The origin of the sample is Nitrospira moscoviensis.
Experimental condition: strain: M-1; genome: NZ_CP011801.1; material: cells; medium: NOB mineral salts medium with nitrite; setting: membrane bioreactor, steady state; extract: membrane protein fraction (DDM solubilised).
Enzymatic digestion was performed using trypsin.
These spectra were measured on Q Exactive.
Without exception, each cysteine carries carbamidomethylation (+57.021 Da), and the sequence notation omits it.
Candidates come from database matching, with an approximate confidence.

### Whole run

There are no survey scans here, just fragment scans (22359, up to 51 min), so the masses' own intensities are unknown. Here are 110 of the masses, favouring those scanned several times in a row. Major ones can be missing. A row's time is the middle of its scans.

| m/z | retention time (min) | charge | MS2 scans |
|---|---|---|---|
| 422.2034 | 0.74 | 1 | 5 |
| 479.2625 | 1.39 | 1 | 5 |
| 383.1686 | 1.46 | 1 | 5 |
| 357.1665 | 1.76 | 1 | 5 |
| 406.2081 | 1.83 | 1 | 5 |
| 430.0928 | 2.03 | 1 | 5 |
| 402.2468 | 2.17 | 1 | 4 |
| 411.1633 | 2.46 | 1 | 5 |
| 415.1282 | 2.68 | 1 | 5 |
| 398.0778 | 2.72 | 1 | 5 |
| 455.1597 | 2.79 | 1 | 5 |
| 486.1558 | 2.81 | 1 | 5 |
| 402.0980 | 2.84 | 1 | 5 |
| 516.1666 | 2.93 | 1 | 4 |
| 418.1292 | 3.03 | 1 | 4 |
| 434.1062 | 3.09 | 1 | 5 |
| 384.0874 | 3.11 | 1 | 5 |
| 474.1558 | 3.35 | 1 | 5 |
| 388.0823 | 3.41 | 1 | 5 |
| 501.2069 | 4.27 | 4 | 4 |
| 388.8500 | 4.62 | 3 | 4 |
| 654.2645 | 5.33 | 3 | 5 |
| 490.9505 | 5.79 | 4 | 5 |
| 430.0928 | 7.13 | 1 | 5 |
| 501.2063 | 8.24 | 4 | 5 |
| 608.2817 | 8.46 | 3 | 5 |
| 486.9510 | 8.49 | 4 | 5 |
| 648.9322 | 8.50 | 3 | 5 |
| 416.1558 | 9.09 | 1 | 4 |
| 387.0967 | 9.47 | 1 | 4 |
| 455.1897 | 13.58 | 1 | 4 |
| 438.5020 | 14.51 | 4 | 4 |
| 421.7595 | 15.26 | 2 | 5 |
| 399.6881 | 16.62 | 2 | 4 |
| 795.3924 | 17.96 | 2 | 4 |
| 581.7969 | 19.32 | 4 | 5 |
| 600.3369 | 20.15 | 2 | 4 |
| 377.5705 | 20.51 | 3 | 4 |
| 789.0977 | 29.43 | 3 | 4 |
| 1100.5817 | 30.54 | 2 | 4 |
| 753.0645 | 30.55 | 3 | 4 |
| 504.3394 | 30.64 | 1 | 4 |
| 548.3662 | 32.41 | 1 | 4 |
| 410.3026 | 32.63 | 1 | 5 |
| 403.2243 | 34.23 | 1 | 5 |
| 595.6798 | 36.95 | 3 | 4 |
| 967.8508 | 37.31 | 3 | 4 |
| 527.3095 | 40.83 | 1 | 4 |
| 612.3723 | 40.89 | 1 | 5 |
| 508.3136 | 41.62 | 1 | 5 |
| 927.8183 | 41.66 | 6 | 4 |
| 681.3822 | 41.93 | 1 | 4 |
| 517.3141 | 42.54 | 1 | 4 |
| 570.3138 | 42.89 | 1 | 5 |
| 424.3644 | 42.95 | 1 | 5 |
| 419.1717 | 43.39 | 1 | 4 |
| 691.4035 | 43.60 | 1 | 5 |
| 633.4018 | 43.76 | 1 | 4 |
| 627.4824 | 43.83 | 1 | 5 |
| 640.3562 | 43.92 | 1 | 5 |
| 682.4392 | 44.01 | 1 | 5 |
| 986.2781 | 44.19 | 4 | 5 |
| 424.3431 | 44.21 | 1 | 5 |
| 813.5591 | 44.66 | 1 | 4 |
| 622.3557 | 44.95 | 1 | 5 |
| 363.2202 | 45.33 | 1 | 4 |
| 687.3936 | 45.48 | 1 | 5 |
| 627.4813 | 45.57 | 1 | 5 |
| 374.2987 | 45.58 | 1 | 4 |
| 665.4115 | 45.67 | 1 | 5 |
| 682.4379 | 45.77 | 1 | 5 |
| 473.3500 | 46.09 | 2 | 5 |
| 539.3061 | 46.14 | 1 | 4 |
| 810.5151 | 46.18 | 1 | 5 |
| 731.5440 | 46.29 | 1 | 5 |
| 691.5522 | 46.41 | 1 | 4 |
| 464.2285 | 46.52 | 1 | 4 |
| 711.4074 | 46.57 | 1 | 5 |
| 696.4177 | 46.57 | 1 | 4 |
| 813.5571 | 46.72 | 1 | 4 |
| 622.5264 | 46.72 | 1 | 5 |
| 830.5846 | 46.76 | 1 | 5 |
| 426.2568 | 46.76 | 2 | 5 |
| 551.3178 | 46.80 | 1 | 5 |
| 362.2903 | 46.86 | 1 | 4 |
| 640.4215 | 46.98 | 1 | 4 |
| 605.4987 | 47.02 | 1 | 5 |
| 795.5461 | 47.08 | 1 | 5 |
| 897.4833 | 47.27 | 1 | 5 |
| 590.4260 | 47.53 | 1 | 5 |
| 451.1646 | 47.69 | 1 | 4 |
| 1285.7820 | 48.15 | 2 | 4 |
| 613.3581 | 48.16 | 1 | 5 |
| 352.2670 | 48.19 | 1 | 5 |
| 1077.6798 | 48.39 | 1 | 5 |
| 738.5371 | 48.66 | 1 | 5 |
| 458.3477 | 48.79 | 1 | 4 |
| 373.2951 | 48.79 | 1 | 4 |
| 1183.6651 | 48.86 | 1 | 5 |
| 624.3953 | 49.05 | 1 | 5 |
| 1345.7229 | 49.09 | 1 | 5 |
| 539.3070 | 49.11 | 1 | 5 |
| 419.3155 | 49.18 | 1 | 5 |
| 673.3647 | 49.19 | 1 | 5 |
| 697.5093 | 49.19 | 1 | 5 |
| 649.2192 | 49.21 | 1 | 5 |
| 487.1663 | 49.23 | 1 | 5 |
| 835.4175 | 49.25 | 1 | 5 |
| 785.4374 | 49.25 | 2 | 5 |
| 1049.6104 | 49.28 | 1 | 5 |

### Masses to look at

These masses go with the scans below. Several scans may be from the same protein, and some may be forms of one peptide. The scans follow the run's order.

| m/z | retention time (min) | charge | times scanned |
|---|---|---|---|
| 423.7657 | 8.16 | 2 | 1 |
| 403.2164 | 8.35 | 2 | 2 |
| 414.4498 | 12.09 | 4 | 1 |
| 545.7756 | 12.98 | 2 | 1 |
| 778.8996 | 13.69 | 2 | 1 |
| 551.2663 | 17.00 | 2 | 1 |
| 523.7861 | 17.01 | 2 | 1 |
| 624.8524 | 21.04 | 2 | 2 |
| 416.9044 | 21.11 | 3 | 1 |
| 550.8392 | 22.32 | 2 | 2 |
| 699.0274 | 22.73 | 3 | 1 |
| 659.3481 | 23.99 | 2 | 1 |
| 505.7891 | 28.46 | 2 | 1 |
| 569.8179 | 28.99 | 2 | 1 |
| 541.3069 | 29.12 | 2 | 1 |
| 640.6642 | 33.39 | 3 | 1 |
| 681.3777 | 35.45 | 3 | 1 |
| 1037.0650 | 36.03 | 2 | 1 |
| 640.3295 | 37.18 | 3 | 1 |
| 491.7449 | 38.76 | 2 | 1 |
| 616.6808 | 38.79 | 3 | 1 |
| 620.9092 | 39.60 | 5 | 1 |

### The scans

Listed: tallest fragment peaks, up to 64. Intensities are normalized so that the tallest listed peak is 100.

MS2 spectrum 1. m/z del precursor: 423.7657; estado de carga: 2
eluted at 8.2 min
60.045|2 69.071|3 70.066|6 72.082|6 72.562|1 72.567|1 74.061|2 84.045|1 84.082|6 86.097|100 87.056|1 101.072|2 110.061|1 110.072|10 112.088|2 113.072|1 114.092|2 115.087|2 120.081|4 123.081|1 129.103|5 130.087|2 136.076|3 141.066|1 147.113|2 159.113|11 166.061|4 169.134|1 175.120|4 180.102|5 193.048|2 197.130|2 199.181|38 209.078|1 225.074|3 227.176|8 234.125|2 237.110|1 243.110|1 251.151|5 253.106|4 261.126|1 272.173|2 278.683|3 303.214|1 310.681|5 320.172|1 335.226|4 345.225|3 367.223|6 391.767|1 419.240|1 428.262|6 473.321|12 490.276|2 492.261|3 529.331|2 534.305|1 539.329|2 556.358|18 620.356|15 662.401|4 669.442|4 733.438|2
Candidates:
#1 IIM(+15.99)GLRK 0.98
Protein: ATP synthase subunit c (atpE, A0A0K2GHY7)
Matched peaks: 147.11 = y_1, 303.21 = y_2, 473.32 = y_4, 620.36 = y_5, 310.68 = y_5(2+), 733.44 = y_6, 367.22 = y_6(2+), 227.18 = b_2, 129.10 = y_1-H2O, 130.09 = y_1-NH3, 556.36 = y_5-CH4SO, 278.68 = y_5-CH4SO(2+), 669.44 = y_6-CH4SO, 335.23 = y_6-CH4SO(2+), 199.18 = a_2, 391.77 = p-CH4SO(2+), 261.13 = int(IM(+15.99)), 84.08 = Imm-K-NH3, 86.10 = Imm-L/I, 112.09 = Imm-R-NH3

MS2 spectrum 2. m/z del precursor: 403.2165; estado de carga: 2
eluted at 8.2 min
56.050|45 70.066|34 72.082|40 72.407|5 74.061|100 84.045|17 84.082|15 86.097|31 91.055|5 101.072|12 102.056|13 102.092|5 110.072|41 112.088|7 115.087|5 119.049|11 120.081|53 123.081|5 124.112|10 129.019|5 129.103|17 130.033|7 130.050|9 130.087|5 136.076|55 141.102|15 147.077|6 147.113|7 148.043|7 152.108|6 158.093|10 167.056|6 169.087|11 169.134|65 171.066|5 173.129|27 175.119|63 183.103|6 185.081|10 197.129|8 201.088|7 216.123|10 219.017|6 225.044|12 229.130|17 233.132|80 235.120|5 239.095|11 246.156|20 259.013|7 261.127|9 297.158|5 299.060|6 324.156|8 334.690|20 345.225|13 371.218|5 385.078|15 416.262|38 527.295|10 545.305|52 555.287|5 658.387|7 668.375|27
Candidates:
#1 M(+15.99)IEAVAR 0.99
Protein: ATP synthase subunit c (atpE, A0A0K2GHY7)
Matched peaks: 175.12 = y_1, 246.16 = y_2, 345.23 = y_3, 416.26 = y_4, 545.31 = y_5, 658.39 = y_6, 261.13 = b_2, 158.09 = y_1-NH3, 229.13 = y_2-NH3, 527.30 = y_5-H2O, 197.13 = b_2-CH4SO, 233.13 = a_2, 371.22 = p-CH4SO(2+), 72.08 = Imm-V, 84.05 = Imm-E-H2O, 86.10 = Imm-L/I, 102.06 = Imm-E, 112.09 = Imm-R-NH3

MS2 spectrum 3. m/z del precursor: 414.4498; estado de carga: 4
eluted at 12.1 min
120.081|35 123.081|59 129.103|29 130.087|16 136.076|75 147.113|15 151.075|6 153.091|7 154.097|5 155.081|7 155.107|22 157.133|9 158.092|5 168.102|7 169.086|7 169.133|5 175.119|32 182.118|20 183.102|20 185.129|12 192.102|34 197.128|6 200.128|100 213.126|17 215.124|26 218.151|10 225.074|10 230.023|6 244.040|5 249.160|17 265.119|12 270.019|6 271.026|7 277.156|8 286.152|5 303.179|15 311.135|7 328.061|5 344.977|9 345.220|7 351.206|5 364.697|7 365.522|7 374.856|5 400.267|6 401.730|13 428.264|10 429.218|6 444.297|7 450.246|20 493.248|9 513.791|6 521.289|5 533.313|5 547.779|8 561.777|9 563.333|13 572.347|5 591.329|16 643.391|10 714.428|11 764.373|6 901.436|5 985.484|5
Candidates:
#1 IYEPNHHGDAAFQR 0.99
Protein: Putative Cytochrome c (NITMOv2_1146, A0A0K2GAE6)
Matched peaks: 175.12 = y_1, 303.18 = y_2, 450.25 = y_3, 521.29 = y_4, 764.37 = y_7, 901.44 = y_8, 277.16 = b_2, 158.09 = y_1-NH3, 286.15 = y_2-NH3, 249.16 = a_2, 120.08 = Imm-F, 136.08 = Imm-Y
Another precursor seems to contribute: RVTAYHEAGHALMAK [z=4] - 147.11 = y_1, 218.15 = y_2, 428.26 = b_4, 533.31 = y_5, 591.33 = b_5, 985.48 = b_9

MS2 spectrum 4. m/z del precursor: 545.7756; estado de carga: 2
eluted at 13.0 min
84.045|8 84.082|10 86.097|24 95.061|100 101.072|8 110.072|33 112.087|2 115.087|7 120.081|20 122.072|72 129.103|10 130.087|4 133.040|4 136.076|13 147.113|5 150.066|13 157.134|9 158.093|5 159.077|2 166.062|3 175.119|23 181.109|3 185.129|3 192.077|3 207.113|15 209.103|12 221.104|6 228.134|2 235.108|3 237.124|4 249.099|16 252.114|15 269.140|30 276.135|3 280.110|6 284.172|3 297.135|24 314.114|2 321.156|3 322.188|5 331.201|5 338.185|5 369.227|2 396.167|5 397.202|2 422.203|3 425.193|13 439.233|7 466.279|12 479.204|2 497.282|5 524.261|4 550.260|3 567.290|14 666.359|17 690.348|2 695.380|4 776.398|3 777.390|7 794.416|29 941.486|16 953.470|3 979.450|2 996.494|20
Candidates:
#1 (-17.03)-QHFTQPPPR 0.99
Protein: DNA topoisomerase 1 (topA, A0A0K2G8P4)
Matched peaks: 175.12 = y_1, 369.23 = y_3, 466.28 = y_4, 695.38 = y_6, 249.10 = b_2, 396.17 = b_3, 158.09 = y_1-NH3, 479.20 = b_4-H2O, 84.05 = a_1, 221.10 = a_2, 101.07 = Imm-Q, 110.07 = Imm-H, 112.09 = Imm-R-NH3, 120.08 = Imm-F

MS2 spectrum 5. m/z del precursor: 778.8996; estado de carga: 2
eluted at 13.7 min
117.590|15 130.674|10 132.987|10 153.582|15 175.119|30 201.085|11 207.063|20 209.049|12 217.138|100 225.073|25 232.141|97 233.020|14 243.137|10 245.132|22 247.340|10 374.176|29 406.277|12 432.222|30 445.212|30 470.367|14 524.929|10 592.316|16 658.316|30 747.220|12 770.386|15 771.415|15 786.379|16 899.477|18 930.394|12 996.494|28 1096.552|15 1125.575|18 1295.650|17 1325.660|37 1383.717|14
Candidates:
#1 MIEAVARQPEAEGR 0.99
Protein: ATP synthase subunit c (atpE, A0A0K2GHY7)
Matched peaks: 175.12 = y_1, 232.14 = y_2, 432.22 = y_4, 658.32 = y_6, 786.38 = y_7, 592.32 = y_11(2+), 245.13 = b_2, 374.18 = b_3, 445.21 = b_4, 771.42 = b_7, 899.48 = b_8, 1125.58 = b_10, 1325.66 = b_12, 996.49 = y_9-NH3, 1295.65 = y_12-NH3, 217.14 = a_2, 770.39 = p-NH3(2+), 243.14 = int(IE)

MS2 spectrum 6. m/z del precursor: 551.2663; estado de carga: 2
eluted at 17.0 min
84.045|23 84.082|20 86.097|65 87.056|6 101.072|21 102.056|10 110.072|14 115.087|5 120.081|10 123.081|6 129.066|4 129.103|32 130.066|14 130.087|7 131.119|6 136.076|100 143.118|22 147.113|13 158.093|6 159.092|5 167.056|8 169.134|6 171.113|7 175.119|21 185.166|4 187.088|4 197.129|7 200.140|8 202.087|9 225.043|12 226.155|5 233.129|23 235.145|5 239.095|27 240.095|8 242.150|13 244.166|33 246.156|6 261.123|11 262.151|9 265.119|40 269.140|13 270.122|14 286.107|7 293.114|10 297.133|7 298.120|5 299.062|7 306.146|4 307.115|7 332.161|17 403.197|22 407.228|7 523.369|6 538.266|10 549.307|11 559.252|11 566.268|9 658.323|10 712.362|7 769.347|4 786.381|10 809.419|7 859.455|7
Candidates:
#1 YEPYAAYPK 0.99
Protein: NADH-quinone oxidoreductase subunit D (nuoD, A0A0K2G6W7)
Matched peaks: 147.11 = y_1, 244.17 = y_2, 407.23 = y_3, 549.31 = y_5, 712.36 = y_6, 809.42 = y_7, 293.11 = b_2, 129.10 = y_1-H2O, 130.09 = y_1-NH3, 226.16 = y_2-H2O, 265.12 = a_2, 306.15 = int(YAA), 332.16 = int(PYA), 403.20 = int(PYAA), 84.05 = Imm-E-H2O, 84.08 = Imm-K-NH3, 102.06 = Imm-E, 136.08 = Imm-Y

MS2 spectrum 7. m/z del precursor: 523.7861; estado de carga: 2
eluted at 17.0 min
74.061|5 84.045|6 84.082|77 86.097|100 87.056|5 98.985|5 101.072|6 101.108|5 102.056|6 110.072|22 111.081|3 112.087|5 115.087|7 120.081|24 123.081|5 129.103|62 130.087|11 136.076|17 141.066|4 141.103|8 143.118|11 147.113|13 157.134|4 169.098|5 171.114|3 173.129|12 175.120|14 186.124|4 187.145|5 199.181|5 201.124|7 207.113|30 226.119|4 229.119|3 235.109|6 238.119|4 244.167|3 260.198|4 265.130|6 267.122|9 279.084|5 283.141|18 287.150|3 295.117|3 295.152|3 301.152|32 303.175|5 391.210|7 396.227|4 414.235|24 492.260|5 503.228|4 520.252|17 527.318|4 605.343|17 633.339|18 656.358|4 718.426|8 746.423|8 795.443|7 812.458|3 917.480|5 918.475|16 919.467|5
Candidates:
#1 KDGQTITQR 0.40
Protein: Methyltransferase domain-containing protein (NITMOv2_0684, A0A0K2G861), if the peptide is right
Matched peaks: 175.12 = y_1, 303.18 = y_2, 746.42 = y_6, 918.48 = y_8, 301.15 = b_3, 226.12 = b_2-H2O, 283.14 = b_3-H2O, 101.11 = a_1, 74.06 = Imm-T, 84.05 = Imm-Q-NH3, 84.08 = Imm-K-NH3, 86.10 = Imm-L/I, 101.07 = Imm-Q, 112.09 = Imm-R-NH3

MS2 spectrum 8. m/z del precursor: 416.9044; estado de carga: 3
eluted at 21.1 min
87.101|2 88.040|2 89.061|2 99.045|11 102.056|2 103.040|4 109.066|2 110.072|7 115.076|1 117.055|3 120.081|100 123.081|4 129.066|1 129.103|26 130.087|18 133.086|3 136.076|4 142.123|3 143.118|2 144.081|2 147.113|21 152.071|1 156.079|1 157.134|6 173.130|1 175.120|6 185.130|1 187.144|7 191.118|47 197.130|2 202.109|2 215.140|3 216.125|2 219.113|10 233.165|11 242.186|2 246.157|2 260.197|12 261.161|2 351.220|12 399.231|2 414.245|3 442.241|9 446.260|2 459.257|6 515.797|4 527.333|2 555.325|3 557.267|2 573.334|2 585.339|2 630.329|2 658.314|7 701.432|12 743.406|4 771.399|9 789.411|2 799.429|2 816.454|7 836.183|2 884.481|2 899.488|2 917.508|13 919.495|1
Candidates:
#1 AFITDVRGELK 0.99
Protein: Protein translocase subunit SecE (secE, A0A0K2GAJ1)
Matched peaks: 147.11 = y_1, 260.20 = y_2, 446.26 = y_4, 701.43 = y_6, 351.22 = y_6(2+), 816.45 = y_7, 917.51 = y_8, 459.26 = y_8(2+), 515.80 = y_9(2+), 219.11 = b_2, 129.10 = y_1-H2O, 130.09 = y_1-NH3, 242.19 = y_2-H2O, 585.34 = y_5-NH3, 799.43 = y_7-NH3, 899.49 = y_8-H2O, 191.12 = a_2, 187.14 = int(IT-CO), 197.13 = int(IT-H2O), 215.14 = int(IT), 233.17 = int(FI-CO), 261.16 = int(FI), 442.24 = int(VRGE), 88.04 = Imm-D, 102.06 = Imm-E, 120.08 = Imm-F

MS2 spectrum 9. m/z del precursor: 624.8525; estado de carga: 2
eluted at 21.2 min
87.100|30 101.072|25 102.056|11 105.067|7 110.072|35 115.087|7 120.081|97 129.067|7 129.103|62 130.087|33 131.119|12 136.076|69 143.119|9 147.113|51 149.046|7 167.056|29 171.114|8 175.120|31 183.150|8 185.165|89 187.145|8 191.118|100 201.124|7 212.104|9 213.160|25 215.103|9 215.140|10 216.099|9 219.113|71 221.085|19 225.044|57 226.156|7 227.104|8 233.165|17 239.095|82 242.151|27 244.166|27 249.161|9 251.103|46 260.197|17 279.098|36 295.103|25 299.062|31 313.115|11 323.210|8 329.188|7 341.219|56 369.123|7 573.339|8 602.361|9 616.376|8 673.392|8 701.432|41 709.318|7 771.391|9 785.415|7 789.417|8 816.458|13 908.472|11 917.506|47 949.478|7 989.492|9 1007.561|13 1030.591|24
Same neutral mass as scan 8, in a different charge state and at about the same time. Shared peaks include that scan's b_2, y_1, y_2, y_6, y_7 and y_8.
Candidates:
#1 AFITDVRGELK 0.99
Protein: Protein translocase subunit SecE (secE, A0A0K2GAJ1)
Matched peaks: 147.11 = y_1, 260.20 = y_2, 602.36 = y_5, 701.43 = y_6, 816.46 = y_7, 917.51 = y_8, 1030.59 = y_9, 219.11 = b_2, 129.10 = y_1-H2O, 130.09 = y_1-NH3, 191.12 = a_2, 102.06 = Imm-E, 120.08 = Imm-F

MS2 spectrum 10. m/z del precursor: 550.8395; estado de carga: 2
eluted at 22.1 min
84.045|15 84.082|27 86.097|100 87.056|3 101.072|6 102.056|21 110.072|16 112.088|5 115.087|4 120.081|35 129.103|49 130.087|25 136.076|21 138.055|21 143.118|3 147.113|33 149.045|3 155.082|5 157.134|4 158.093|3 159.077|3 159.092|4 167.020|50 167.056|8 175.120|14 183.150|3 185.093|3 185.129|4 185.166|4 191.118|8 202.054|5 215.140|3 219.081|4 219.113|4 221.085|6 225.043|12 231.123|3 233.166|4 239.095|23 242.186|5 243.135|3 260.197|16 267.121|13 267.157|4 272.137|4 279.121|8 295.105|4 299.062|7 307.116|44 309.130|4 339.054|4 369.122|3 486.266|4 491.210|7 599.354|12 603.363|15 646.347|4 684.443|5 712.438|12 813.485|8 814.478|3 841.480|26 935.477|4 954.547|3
Candidates: none found

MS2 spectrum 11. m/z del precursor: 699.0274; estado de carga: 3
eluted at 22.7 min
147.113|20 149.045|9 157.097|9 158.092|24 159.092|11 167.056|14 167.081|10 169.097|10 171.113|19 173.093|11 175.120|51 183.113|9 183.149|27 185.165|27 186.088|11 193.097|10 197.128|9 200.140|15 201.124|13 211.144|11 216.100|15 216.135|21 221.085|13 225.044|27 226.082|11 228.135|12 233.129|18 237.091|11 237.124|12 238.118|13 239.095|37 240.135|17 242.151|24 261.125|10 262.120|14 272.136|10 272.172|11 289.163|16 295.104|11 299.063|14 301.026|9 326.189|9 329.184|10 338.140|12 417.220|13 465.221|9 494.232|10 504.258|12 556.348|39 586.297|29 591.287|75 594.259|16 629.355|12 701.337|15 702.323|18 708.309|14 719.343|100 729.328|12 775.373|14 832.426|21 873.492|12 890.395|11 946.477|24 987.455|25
Candidates:
#1 AGLSKVPYGFENIQSSQNR 0.99
Protein: Secreted protein (NITMOv2_4759, A0A0K2GJJ5)
Matched peaks: 175.12 = y_1, 289.16 = y_2, 417.22 = y_3, 504.26 = y_4, 591.29 = y_5, 719.34 = y_6, 832.43 = y_7, 946.48 = y_8, 242.15 = b_3, 329.18 = b_4, 556.35 = b_6, 873.49 = b_9, 158.09 = y_1-NH3, 272.14 = y_2-NH3, 701.34 = y_6-H2O, 702.32 = y_6-NH3, 465.22 = y_8-NH3(2+), 171.11 = int(GL), 183.11 = int(LS-H2O), 197.13 = int(VP), 200.14 = int(NI-CO), 201.12 = int(LS), 216.10 = int(QS), 216.14 = int(SK), 228.14 = int(NI), 233.13 = int(PY-CO), 261.13 = int(PY), 594.26 = int(PYGFE)

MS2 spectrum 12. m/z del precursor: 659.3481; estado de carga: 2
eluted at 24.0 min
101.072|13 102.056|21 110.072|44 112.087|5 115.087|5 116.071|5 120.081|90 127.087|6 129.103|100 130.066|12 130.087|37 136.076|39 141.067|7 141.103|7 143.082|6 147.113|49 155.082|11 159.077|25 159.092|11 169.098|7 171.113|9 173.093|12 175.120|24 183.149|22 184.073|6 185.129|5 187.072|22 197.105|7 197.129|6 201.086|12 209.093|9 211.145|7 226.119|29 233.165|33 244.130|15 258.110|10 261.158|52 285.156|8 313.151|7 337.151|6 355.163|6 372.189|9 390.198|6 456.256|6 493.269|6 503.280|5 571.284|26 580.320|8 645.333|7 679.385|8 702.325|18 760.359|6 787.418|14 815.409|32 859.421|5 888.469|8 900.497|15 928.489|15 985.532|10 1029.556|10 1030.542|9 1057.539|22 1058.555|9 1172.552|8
Candidates:
#1 GRLEDMLLENK 0.99
Protein: Secreted protein (NITMOv2_4759, A0A0K2GJJ5)
Matched peaks: 147.11 = y_1, 261.16 = y_2, 390.20 = y_3, 503.28 = y_4, 456.26 = b_4, 571.28 = b_5, 702.33 = b_6, 815.41 = b_7, 928.49 = b_8, 1057.54 = b_9, 129.10 = y_1-H2O, 130.09 = y_1-NH3, 244.13 = y_2-NH3, 372.19 = y_3-H2O, 197.11 = b_2-NH3, 787.42 = a_7, 900.50 = a_8, 102.06 = Imm-E, 112.09 = Imm-R-NH3

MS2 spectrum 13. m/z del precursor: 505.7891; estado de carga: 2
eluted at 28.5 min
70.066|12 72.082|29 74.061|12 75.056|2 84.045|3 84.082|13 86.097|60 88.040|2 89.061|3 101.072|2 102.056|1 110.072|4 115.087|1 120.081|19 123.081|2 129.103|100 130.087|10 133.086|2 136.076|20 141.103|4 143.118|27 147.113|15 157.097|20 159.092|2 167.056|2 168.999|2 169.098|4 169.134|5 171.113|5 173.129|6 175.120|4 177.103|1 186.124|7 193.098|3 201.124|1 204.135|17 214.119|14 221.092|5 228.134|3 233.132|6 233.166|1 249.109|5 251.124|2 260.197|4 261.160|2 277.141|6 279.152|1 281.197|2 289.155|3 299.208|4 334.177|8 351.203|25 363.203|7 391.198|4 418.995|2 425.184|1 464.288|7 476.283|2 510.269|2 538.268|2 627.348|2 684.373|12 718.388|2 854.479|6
Candidates:
#1 GVGIGYIFGK 0.99
Protein: ATP synthase subunit c (atpE, A0A0K2GHY7)
Matched peaks: 147.11 = y_1, 204.14 = y_2, 351.20 = y_3, 464.29 = y_4, 627.35 = y_5, 684.37 = y_6, 854.48 = y_8, 157.10 = b_2, 214.12 = b_3, 130.09 = y_1-NH3, 334.18 = y_3-NH3, 129.10 = a_2, 186.12 = a_3, 143.12 = int(GI-CO), 171.11 = int(GI), 193.10 = int(GY-CO), 221.09 = int(GY), 228.13 = int(GIG), 233.17 = int(IF-CO), 261.16 = int(IF), 391.20 = int(GIGY), 72.08 = Imm-V, 84.08 = Imm-K-NH3, 86.10 = Imm-L/I, 120.08 = Imm-F, 136.08 = Imm-Y

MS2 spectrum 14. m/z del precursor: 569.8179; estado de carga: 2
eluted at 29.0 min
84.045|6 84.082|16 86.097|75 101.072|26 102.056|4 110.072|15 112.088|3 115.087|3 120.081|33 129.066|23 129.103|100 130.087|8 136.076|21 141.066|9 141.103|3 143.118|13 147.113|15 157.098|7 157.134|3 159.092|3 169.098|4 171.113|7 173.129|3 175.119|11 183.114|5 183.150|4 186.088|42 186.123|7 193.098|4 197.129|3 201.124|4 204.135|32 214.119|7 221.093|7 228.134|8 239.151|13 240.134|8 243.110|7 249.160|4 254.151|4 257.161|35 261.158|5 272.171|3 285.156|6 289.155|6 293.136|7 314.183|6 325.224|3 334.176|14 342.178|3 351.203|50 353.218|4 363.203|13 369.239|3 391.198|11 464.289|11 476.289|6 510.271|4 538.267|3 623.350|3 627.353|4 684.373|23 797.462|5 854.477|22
Compared with scan 13, the neutral mass is about 128.06 Da heavier. Shared peaks include scan 13's y_1, y_2, y_3, y_4, y_5, y_6 and y_8. Moved by the same mass: that scan's b_2 to 285.16 (b_4 here), b_3 to 342.18 (b_5 here).
Candidates:
#1 GAGVGIGYIFGK 0.99
Protein: ATP synthase subunit c (atpE, A0A0K2GHY7)
Matched peaks: 147.11 = y_1, 204.14 = y_2, 351.20 = y_3, 464.29 = y_4, 627.35 = y_5, 684.37 = y_6, 797.46 = y_7, 854.48 = y_8, 129.07 = b_2, 186.09 = b_3, 285.16 = b_4, 342.18 = b_5, 129.10 = y_1-H2O, 130.09 = y_1-NH3, 186.12 = y_2-H2O, 334.18 = y_3-NH3, 101.07 = a_2, 257.16 = a_4, 314.18 = a_5, 143.12 = int(GI-CO), 157.10 = int(GV), 171.11 = int(GI), 193.10 = int(GY-CO), 214.12 = int(GVG), 221.09 = int(GY), 228.13 = int(AGV), 261.16 = int(IF), 391.20 = int(GIGY), 84.08 = Imm-K-NH3, 86.10 = Imm-L/I, 120.08 = Imm-F, 136.08 = Imm-Y

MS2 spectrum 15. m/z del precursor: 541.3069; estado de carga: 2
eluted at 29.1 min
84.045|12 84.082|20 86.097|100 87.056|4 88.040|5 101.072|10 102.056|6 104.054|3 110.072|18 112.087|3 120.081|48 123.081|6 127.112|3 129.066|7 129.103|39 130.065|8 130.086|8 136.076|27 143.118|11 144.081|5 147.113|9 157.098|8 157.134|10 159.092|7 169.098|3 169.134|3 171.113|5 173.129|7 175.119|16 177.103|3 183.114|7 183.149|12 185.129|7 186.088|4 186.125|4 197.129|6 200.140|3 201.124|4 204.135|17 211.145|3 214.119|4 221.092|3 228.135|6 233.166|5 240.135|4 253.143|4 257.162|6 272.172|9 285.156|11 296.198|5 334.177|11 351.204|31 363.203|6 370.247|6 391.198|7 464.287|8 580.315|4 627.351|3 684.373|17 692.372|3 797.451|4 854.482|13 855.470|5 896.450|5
Against scan 14, this peptide measures about 57.02 Da lighter. Shared peaks include scan 14's y_1, y_2, y_3, y_4, y_5, y_6, y_7 and y_8. Shifted by that mass: scan 14's b_3 to 129.07 (b_2 here), b_4 to 228.14 (b_3 here), b_5 to 285.16 (b_4 here).
Candidates:
#1 AGVGIGYIFGK 0.99
Protein: ATP synthase subunit c (atpE, A0A0K2GHY7)
Matched peaks: 147.11 = y_1, 204.14 = y_2, 351.20 = y_3, 464.29 = y_4, 627.35 = y_5, 684.37 = y_6, 797.45 = y_7, 854.48 = y_8, 129.07 = b_2, 228.14 = b_3, 285.16 = b_4, 129.10 = y_1-H2O, 130.09 = y_1-NH3, 186.13 = y_2-H2O, 334.18 = y_3-NH3, 101.07 = a_2, 200.14 = a_3, 257.16 = a_4, 143.12 = int(GI-CO), 157.10 = int(GV), 171.11 = int(GI), 214.12 = int(GVG), 221.09 = int(GY), 391.20 = int(GIGY), 84.08 = Imm-K-NH3, 86.10 = Imm-L/I, 120.08 = Imm-F, 136.08 = Imm-Y

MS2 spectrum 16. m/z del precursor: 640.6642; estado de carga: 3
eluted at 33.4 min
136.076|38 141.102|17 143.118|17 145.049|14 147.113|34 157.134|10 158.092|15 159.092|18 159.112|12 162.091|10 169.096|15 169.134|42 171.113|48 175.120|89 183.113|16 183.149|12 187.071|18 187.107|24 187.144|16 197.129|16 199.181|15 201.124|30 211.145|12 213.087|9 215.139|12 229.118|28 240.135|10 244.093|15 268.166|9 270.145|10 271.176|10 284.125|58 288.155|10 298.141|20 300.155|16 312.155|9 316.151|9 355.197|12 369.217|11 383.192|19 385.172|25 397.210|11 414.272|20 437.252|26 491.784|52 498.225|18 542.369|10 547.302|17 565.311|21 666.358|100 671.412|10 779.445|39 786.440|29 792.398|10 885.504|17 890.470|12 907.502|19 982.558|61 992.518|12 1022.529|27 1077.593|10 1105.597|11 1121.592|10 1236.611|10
Candidates:
#1 IDSVTPADVDQITQYVR 0.99
Protein: Putative Cytochrome c (NITMOv2_1146, A0A0K2GAE6)
Matched peaks: 175.12 = y_1, 437.25 = y_3, 565.31 = y_4, 666.36 = y_5, 779.45 = y_6, 907.50 = y_7, 1022.53 = y_8, 1121.59 = y_9, 229.12 = b_2, 316.15 = b_3, 158.09 = y_1-NH3, 547.30 = y_4-H2O, 890.47 = y_7-NH3, 298.14 = b_3-H2O, 397.21 = b_4-H2O, 201.12 = a_2, 288.16 = a_3, 270.15 = int(TPA), 284.13 = int(PAD), 369.22 = int(VTPA), 383.19 = int(PADV), 385.17 = int(TPAD), 136.08 = Imm-Y

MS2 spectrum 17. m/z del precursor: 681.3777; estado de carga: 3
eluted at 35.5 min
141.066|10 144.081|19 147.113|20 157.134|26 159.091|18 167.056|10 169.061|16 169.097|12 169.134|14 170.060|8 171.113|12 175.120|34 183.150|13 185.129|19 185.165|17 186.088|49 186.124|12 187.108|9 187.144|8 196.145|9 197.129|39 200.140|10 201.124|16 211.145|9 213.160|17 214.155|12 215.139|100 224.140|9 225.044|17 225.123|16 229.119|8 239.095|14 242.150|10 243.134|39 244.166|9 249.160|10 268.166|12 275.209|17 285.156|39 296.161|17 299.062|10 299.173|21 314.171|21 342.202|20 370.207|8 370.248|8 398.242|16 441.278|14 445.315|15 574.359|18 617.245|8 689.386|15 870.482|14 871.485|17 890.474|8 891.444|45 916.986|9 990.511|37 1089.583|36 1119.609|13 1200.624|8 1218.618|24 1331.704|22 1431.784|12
Candidates:
#1 ELALGQVLEVVSDDEGIKK 0.90
Protein: Putative Sulfurtransferase TusA (NITMOv2_4517, A0A0K2GIX5)
Matched peaks: 147.11 = y_1, 275.21 = y_2, 445.32 = y_4, 574.36 = y_5, 689.39 = y_6, 891.44 = y_8, 990.51 = y_9, 1089.58 = y_10, 1218.62 = y_11, 1331.70 = y_12, 243.13 = b_2, 314.17 = b_3, 1200.62 = y_11-H2O, 225.12 = b_2-H2O, 296.16 = b_3-H2O, 215.14 = a_2, 242.15 = int(ALG), 285.16 = int(GQV), 299.17 = int(LGQ), 342.20 = int(VLE), 370.21 = int(ALGQ), 398.24 = int(LGQV)

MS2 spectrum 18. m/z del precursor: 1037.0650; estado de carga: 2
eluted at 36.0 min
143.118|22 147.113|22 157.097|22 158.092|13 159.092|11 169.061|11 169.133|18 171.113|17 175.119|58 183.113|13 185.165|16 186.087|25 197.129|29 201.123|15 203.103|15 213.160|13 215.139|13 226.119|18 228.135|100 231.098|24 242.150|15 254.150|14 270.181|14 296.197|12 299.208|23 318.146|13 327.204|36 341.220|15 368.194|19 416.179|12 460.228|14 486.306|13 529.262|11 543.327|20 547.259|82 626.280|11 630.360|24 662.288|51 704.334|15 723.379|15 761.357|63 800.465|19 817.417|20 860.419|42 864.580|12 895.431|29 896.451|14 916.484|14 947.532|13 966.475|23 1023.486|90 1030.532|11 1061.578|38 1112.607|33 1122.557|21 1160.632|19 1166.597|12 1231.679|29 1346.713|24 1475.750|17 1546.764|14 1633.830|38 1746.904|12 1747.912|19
Candidates:
#1 GVAVISAEDAVNFGLSGPTLR 0.90
Protein: NADH-quinone oxidoreductase subunit D (nuoD, A0A0K2G6W7)
Matched peaks: 175.12 = y_1, 486.31 = y_4, 543.33 = y_5, 630.36 = y_6, 800.47 = y_8, 947.53 = y_9, 1061.58 = y_10, 1160.63 = y_11, 1231.68 = y_12, 1346.71 = y_13, 1475.75 = y_14, 1633.83 = y_16, 817.42 = y_16(2+), 1746.90 = y_17, 157.10 = b_2, 228.14 = b_3, 327.20 = b_4, 158.09 = y_1-NH3, 299.21 = a_4, 270.18 = int(VAV), 1747.91 = y_17 M+1

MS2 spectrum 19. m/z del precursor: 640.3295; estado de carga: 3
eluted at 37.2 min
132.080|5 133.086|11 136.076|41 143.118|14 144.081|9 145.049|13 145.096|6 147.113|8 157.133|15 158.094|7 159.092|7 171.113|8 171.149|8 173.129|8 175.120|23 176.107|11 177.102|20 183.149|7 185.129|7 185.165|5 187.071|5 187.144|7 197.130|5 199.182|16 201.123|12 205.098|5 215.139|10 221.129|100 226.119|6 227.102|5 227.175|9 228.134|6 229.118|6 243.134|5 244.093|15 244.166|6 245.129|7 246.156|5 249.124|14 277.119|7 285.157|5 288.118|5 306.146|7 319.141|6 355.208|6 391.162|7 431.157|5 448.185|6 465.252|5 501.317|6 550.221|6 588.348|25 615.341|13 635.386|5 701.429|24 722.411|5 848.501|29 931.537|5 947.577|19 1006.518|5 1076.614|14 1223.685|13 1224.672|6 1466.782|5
Candidates:
#1 TFGFNEFEVFLSTRPK 0.99
Protein: Threonine--tRNA ligase (thrS, A0A0K2G831)
Matched peaks: 147.11 = y_1, 244.17 = y_2, 501.32 = y_4, 588.35 = y_5, 701.43 = y_6, 848.50 = y_7, 947.58 = y_8, 1076.61 = y_9, 1223.69 = y_10, 249.12 = b_2, 306.15 = b_3, 221.13 = a_2, 319.14 = int(GFN), 355.21 = int(TRP), 391.16 = int(FNE), 448.19 = int(GFNE)

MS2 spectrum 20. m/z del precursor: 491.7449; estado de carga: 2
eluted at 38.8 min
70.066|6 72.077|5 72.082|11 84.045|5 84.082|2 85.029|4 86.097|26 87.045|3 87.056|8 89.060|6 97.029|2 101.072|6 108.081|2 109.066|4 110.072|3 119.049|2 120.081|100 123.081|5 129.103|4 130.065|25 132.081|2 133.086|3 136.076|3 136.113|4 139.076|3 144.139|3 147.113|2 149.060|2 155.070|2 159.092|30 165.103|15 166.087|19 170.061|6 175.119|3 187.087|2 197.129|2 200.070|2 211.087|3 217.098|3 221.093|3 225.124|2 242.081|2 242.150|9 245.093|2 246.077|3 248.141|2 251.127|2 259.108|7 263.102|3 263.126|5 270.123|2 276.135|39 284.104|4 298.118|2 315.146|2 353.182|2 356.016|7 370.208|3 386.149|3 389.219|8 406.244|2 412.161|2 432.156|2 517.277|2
Candidates:
#1 FQLQWNF 0.85
Protein: Secreted protein (NITMOv2_4759, A0A0K2GJJ5)
Matched peaks: 166.09 = y_1, 276.14 = b_2, 389.22 = b_3, 517.28 = b_4, 263.10 = y_2-NH3, 259.11 = b_2-NH3, 248.14 = a_2, 242.15 = int(QL), 315.15 = int(QW), 370.21 = int(QLQ), 84.05 = Imm-Q-NH3, 86.10 = Imm-L/I, 87.06 = Imm-N, 101.07 = Imm-Q, 120.08 = Imm-F, 159.09 = Imm-W

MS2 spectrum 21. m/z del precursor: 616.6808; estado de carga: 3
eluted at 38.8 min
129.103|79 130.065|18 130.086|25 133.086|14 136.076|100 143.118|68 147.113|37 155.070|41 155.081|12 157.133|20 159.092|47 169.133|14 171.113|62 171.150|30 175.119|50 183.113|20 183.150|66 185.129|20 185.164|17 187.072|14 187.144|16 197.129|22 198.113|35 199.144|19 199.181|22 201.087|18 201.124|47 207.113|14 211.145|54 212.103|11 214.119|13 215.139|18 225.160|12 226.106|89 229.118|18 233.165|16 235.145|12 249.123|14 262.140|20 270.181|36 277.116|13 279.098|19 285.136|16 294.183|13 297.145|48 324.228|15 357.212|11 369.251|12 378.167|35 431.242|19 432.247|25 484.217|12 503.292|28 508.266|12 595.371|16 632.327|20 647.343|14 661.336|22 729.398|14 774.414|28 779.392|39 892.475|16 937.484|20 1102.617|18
Candidates:
#1 AVVVYDVPLLFEAGIDK 0.99
Protein: Dephospho-CoA kinase (coaE, A0A0K2G924)
Matched peaks: 147.11 = y_1, 262.14 = y_2, 432.25 = y_4, 632.33 = y_6, 779.39 = y_7, 892.48 = y_8, 1102.62 = y_10, 171.11 = b_2, 270.18 = b_3, 369.25 = b_4, 647.34 = b_6, 129.10 = y_1-H2O, 130.09 = y_1-NH3, 357.21 = y_3-H2O, 143.12 = a_2, 324.23 = int(PLL), 378.17 = int(VYD), 136.08 = Imm-Y

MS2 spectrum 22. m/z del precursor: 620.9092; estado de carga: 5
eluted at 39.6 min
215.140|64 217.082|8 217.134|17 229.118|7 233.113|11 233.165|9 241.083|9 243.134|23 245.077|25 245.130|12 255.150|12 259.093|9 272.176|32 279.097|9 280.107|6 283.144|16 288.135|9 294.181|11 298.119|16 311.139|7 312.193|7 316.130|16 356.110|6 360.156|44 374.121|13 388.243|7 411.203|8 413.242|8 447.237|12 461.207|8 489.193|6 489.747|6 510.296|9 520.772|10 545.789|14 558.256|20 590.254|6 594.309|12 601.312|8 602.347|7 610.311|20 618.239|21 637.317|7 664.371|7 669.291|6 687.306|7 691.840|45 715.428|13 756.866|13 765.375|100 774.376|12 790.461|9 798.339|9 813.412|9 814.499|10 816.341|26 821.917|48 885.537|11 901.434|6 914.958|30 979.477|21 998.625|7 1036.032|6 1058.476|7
Candidates:
#1 ITPTPFDEEIEWIFYELWHHEGRR 0.99
Protein: Putative octaheme cytochrome c (NITMOv2_1281, A0A0K2GA08)
Matched peaks: 388.24 = y_3, 545.79 = y_8(2+), 610.31 = y_9(2+), 691.84 = y_10(2+), 765.38 = y_11(2+), 821.92 = y_12(2+), 914.96 = y_13(2+), 979.48 = y_14(2+), 1036.03 = y_15(2+), 215.14 = b_2, 312.19 = b_3, 413.24 = b_4, 510.30 = b_5, 901.43 = b_8, 637.32 = y_5-NH3, 774.38 = y_6-NH3, 756.87 = y_11-NH3(2+), 813.41 = y_12-NH3(2+), 294.18 = b_3-H2O, 217.08 = int(DE-CO), 217.13 = int(PF-CO), 241.08 = int(EE-H2O), 243.13 = int(EI), 245.08 = int(DE), 245.13 = int(PF), 259.09 = int(EE), 283.14 = int(FY-CO), 288.14 = int(EW-CO), 298.12 = int(EW-H2O), 311.14 = int(FY), 316.13 = int(EW), 356.11 = int(DEE-H2O), 360.16 = int(PFD), 374.12 = int(DEE), 461.21 = int(WHH), 558.26 = int(EIEW), 590.25 = int(WHHE), 687.31 = int(PTPFDE)

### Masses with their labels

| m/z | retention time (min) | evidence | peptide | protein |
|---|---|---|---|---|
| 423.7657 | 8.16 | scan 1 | IIM(+15.99)GLRK | atpE |
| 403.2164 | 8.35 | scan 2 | M(+15.99)IEAVAR | atpE |
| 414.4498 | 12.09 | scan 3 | IYEPNHHGDAAFQR | Putative Cytochrome c (A0A0K2GAE6) |
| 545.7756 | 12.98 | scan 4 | (-17.03)-QHFTQPPPR | topA |
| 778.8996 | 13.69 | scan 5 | MIEAVARQPEAEGR | atpE |
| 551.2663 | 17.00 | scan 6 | YEPYAAYPK | nuoD |
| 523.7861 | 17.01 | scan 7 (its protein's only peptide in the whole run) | KDGQTITQR (only a guess) | Methyltransferase domain-containing protein (A0A0K2G861), if the peptide is right (rests on one peptide) |
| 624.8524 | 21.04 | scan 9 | AFITDVRGELK | secE |
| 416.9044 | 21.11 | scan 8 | AFITDVRGELK | secE |
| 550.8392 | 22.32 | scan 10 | unlabelled | - |
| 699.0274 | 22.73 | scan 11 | AGLSKVPYGFENIQSSQNR | Secreted protein (A0A0K2GJJ5) |
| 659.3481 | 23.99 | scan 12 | GRLEDMLLENK | Secreted protein (A0A0K2GJJ5) |
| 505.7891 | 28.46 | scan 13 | GVGIGYIFGK | atpE |
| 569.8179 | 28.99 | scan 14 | GAGVGIGYIFGK | atpE |
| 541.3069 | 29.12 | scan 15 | AGVGIGYIFGK | atpE |
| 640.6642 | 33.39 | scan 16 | IDSVTPADVDQITQYVR | Putative Cytochrome c (A0A0K2GAE6) |
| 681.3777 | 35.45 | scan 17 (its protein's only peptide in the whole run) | ELALGQVLEVVSDDEGIKK | Putative Sulfurtransferase TusA (A0A0K2GIX5) (rests on one peptide) |
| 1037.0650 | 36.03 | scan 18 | GVAVISAEDAVNFGLSGPTLR | nuoD |
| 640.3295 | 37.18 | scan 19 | TFGFNEFEVFLSTRPK | thrS |
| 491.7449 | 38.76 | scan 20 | FQLQWNF | Secreted protein (A0A0K2GJJ5) |
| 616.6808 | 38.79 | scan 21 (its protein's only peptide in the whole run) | AVVVYDVPLLFEAGIDK | coaE (rests on one peptide) |
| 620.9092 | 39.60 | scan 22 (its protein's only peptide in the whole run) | ITPTPFDEEIEWIFYELWHHEGRR | Putative octaheme cytochrome c (A0A0K2GA08) (rests on one peptide) |

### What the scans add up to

- Scans 1, 2, 5, 13, 14 and 15: 6 peptides of ATP synthase subunit c (atpE, A0A0K2GHY7). These scans cover residues 10-35 and 60-66 of its 66 residues.
- Scans 3 and 16: 2 peptides of Putative Cytochrome c (NITMOv2_1146, A0A0K2GAE6). These scans cover residues 73-86 and 105-121 of its 130 residues.
- Scans 6 and 18: 2 peptides of NADH-quinone oxidoreductase subunit D (nuoD, A0A0K2G6W7). These scans cover residues 225-245 and 256-264 of its 414 residues.
- Scans 11, 12 and 20: 3 peptides of Secreted protein (NITMOv2_4759, A0A0K2GJJ5). These scans cover residues 33-43, 175-193 and 485-491 of its 491 residues.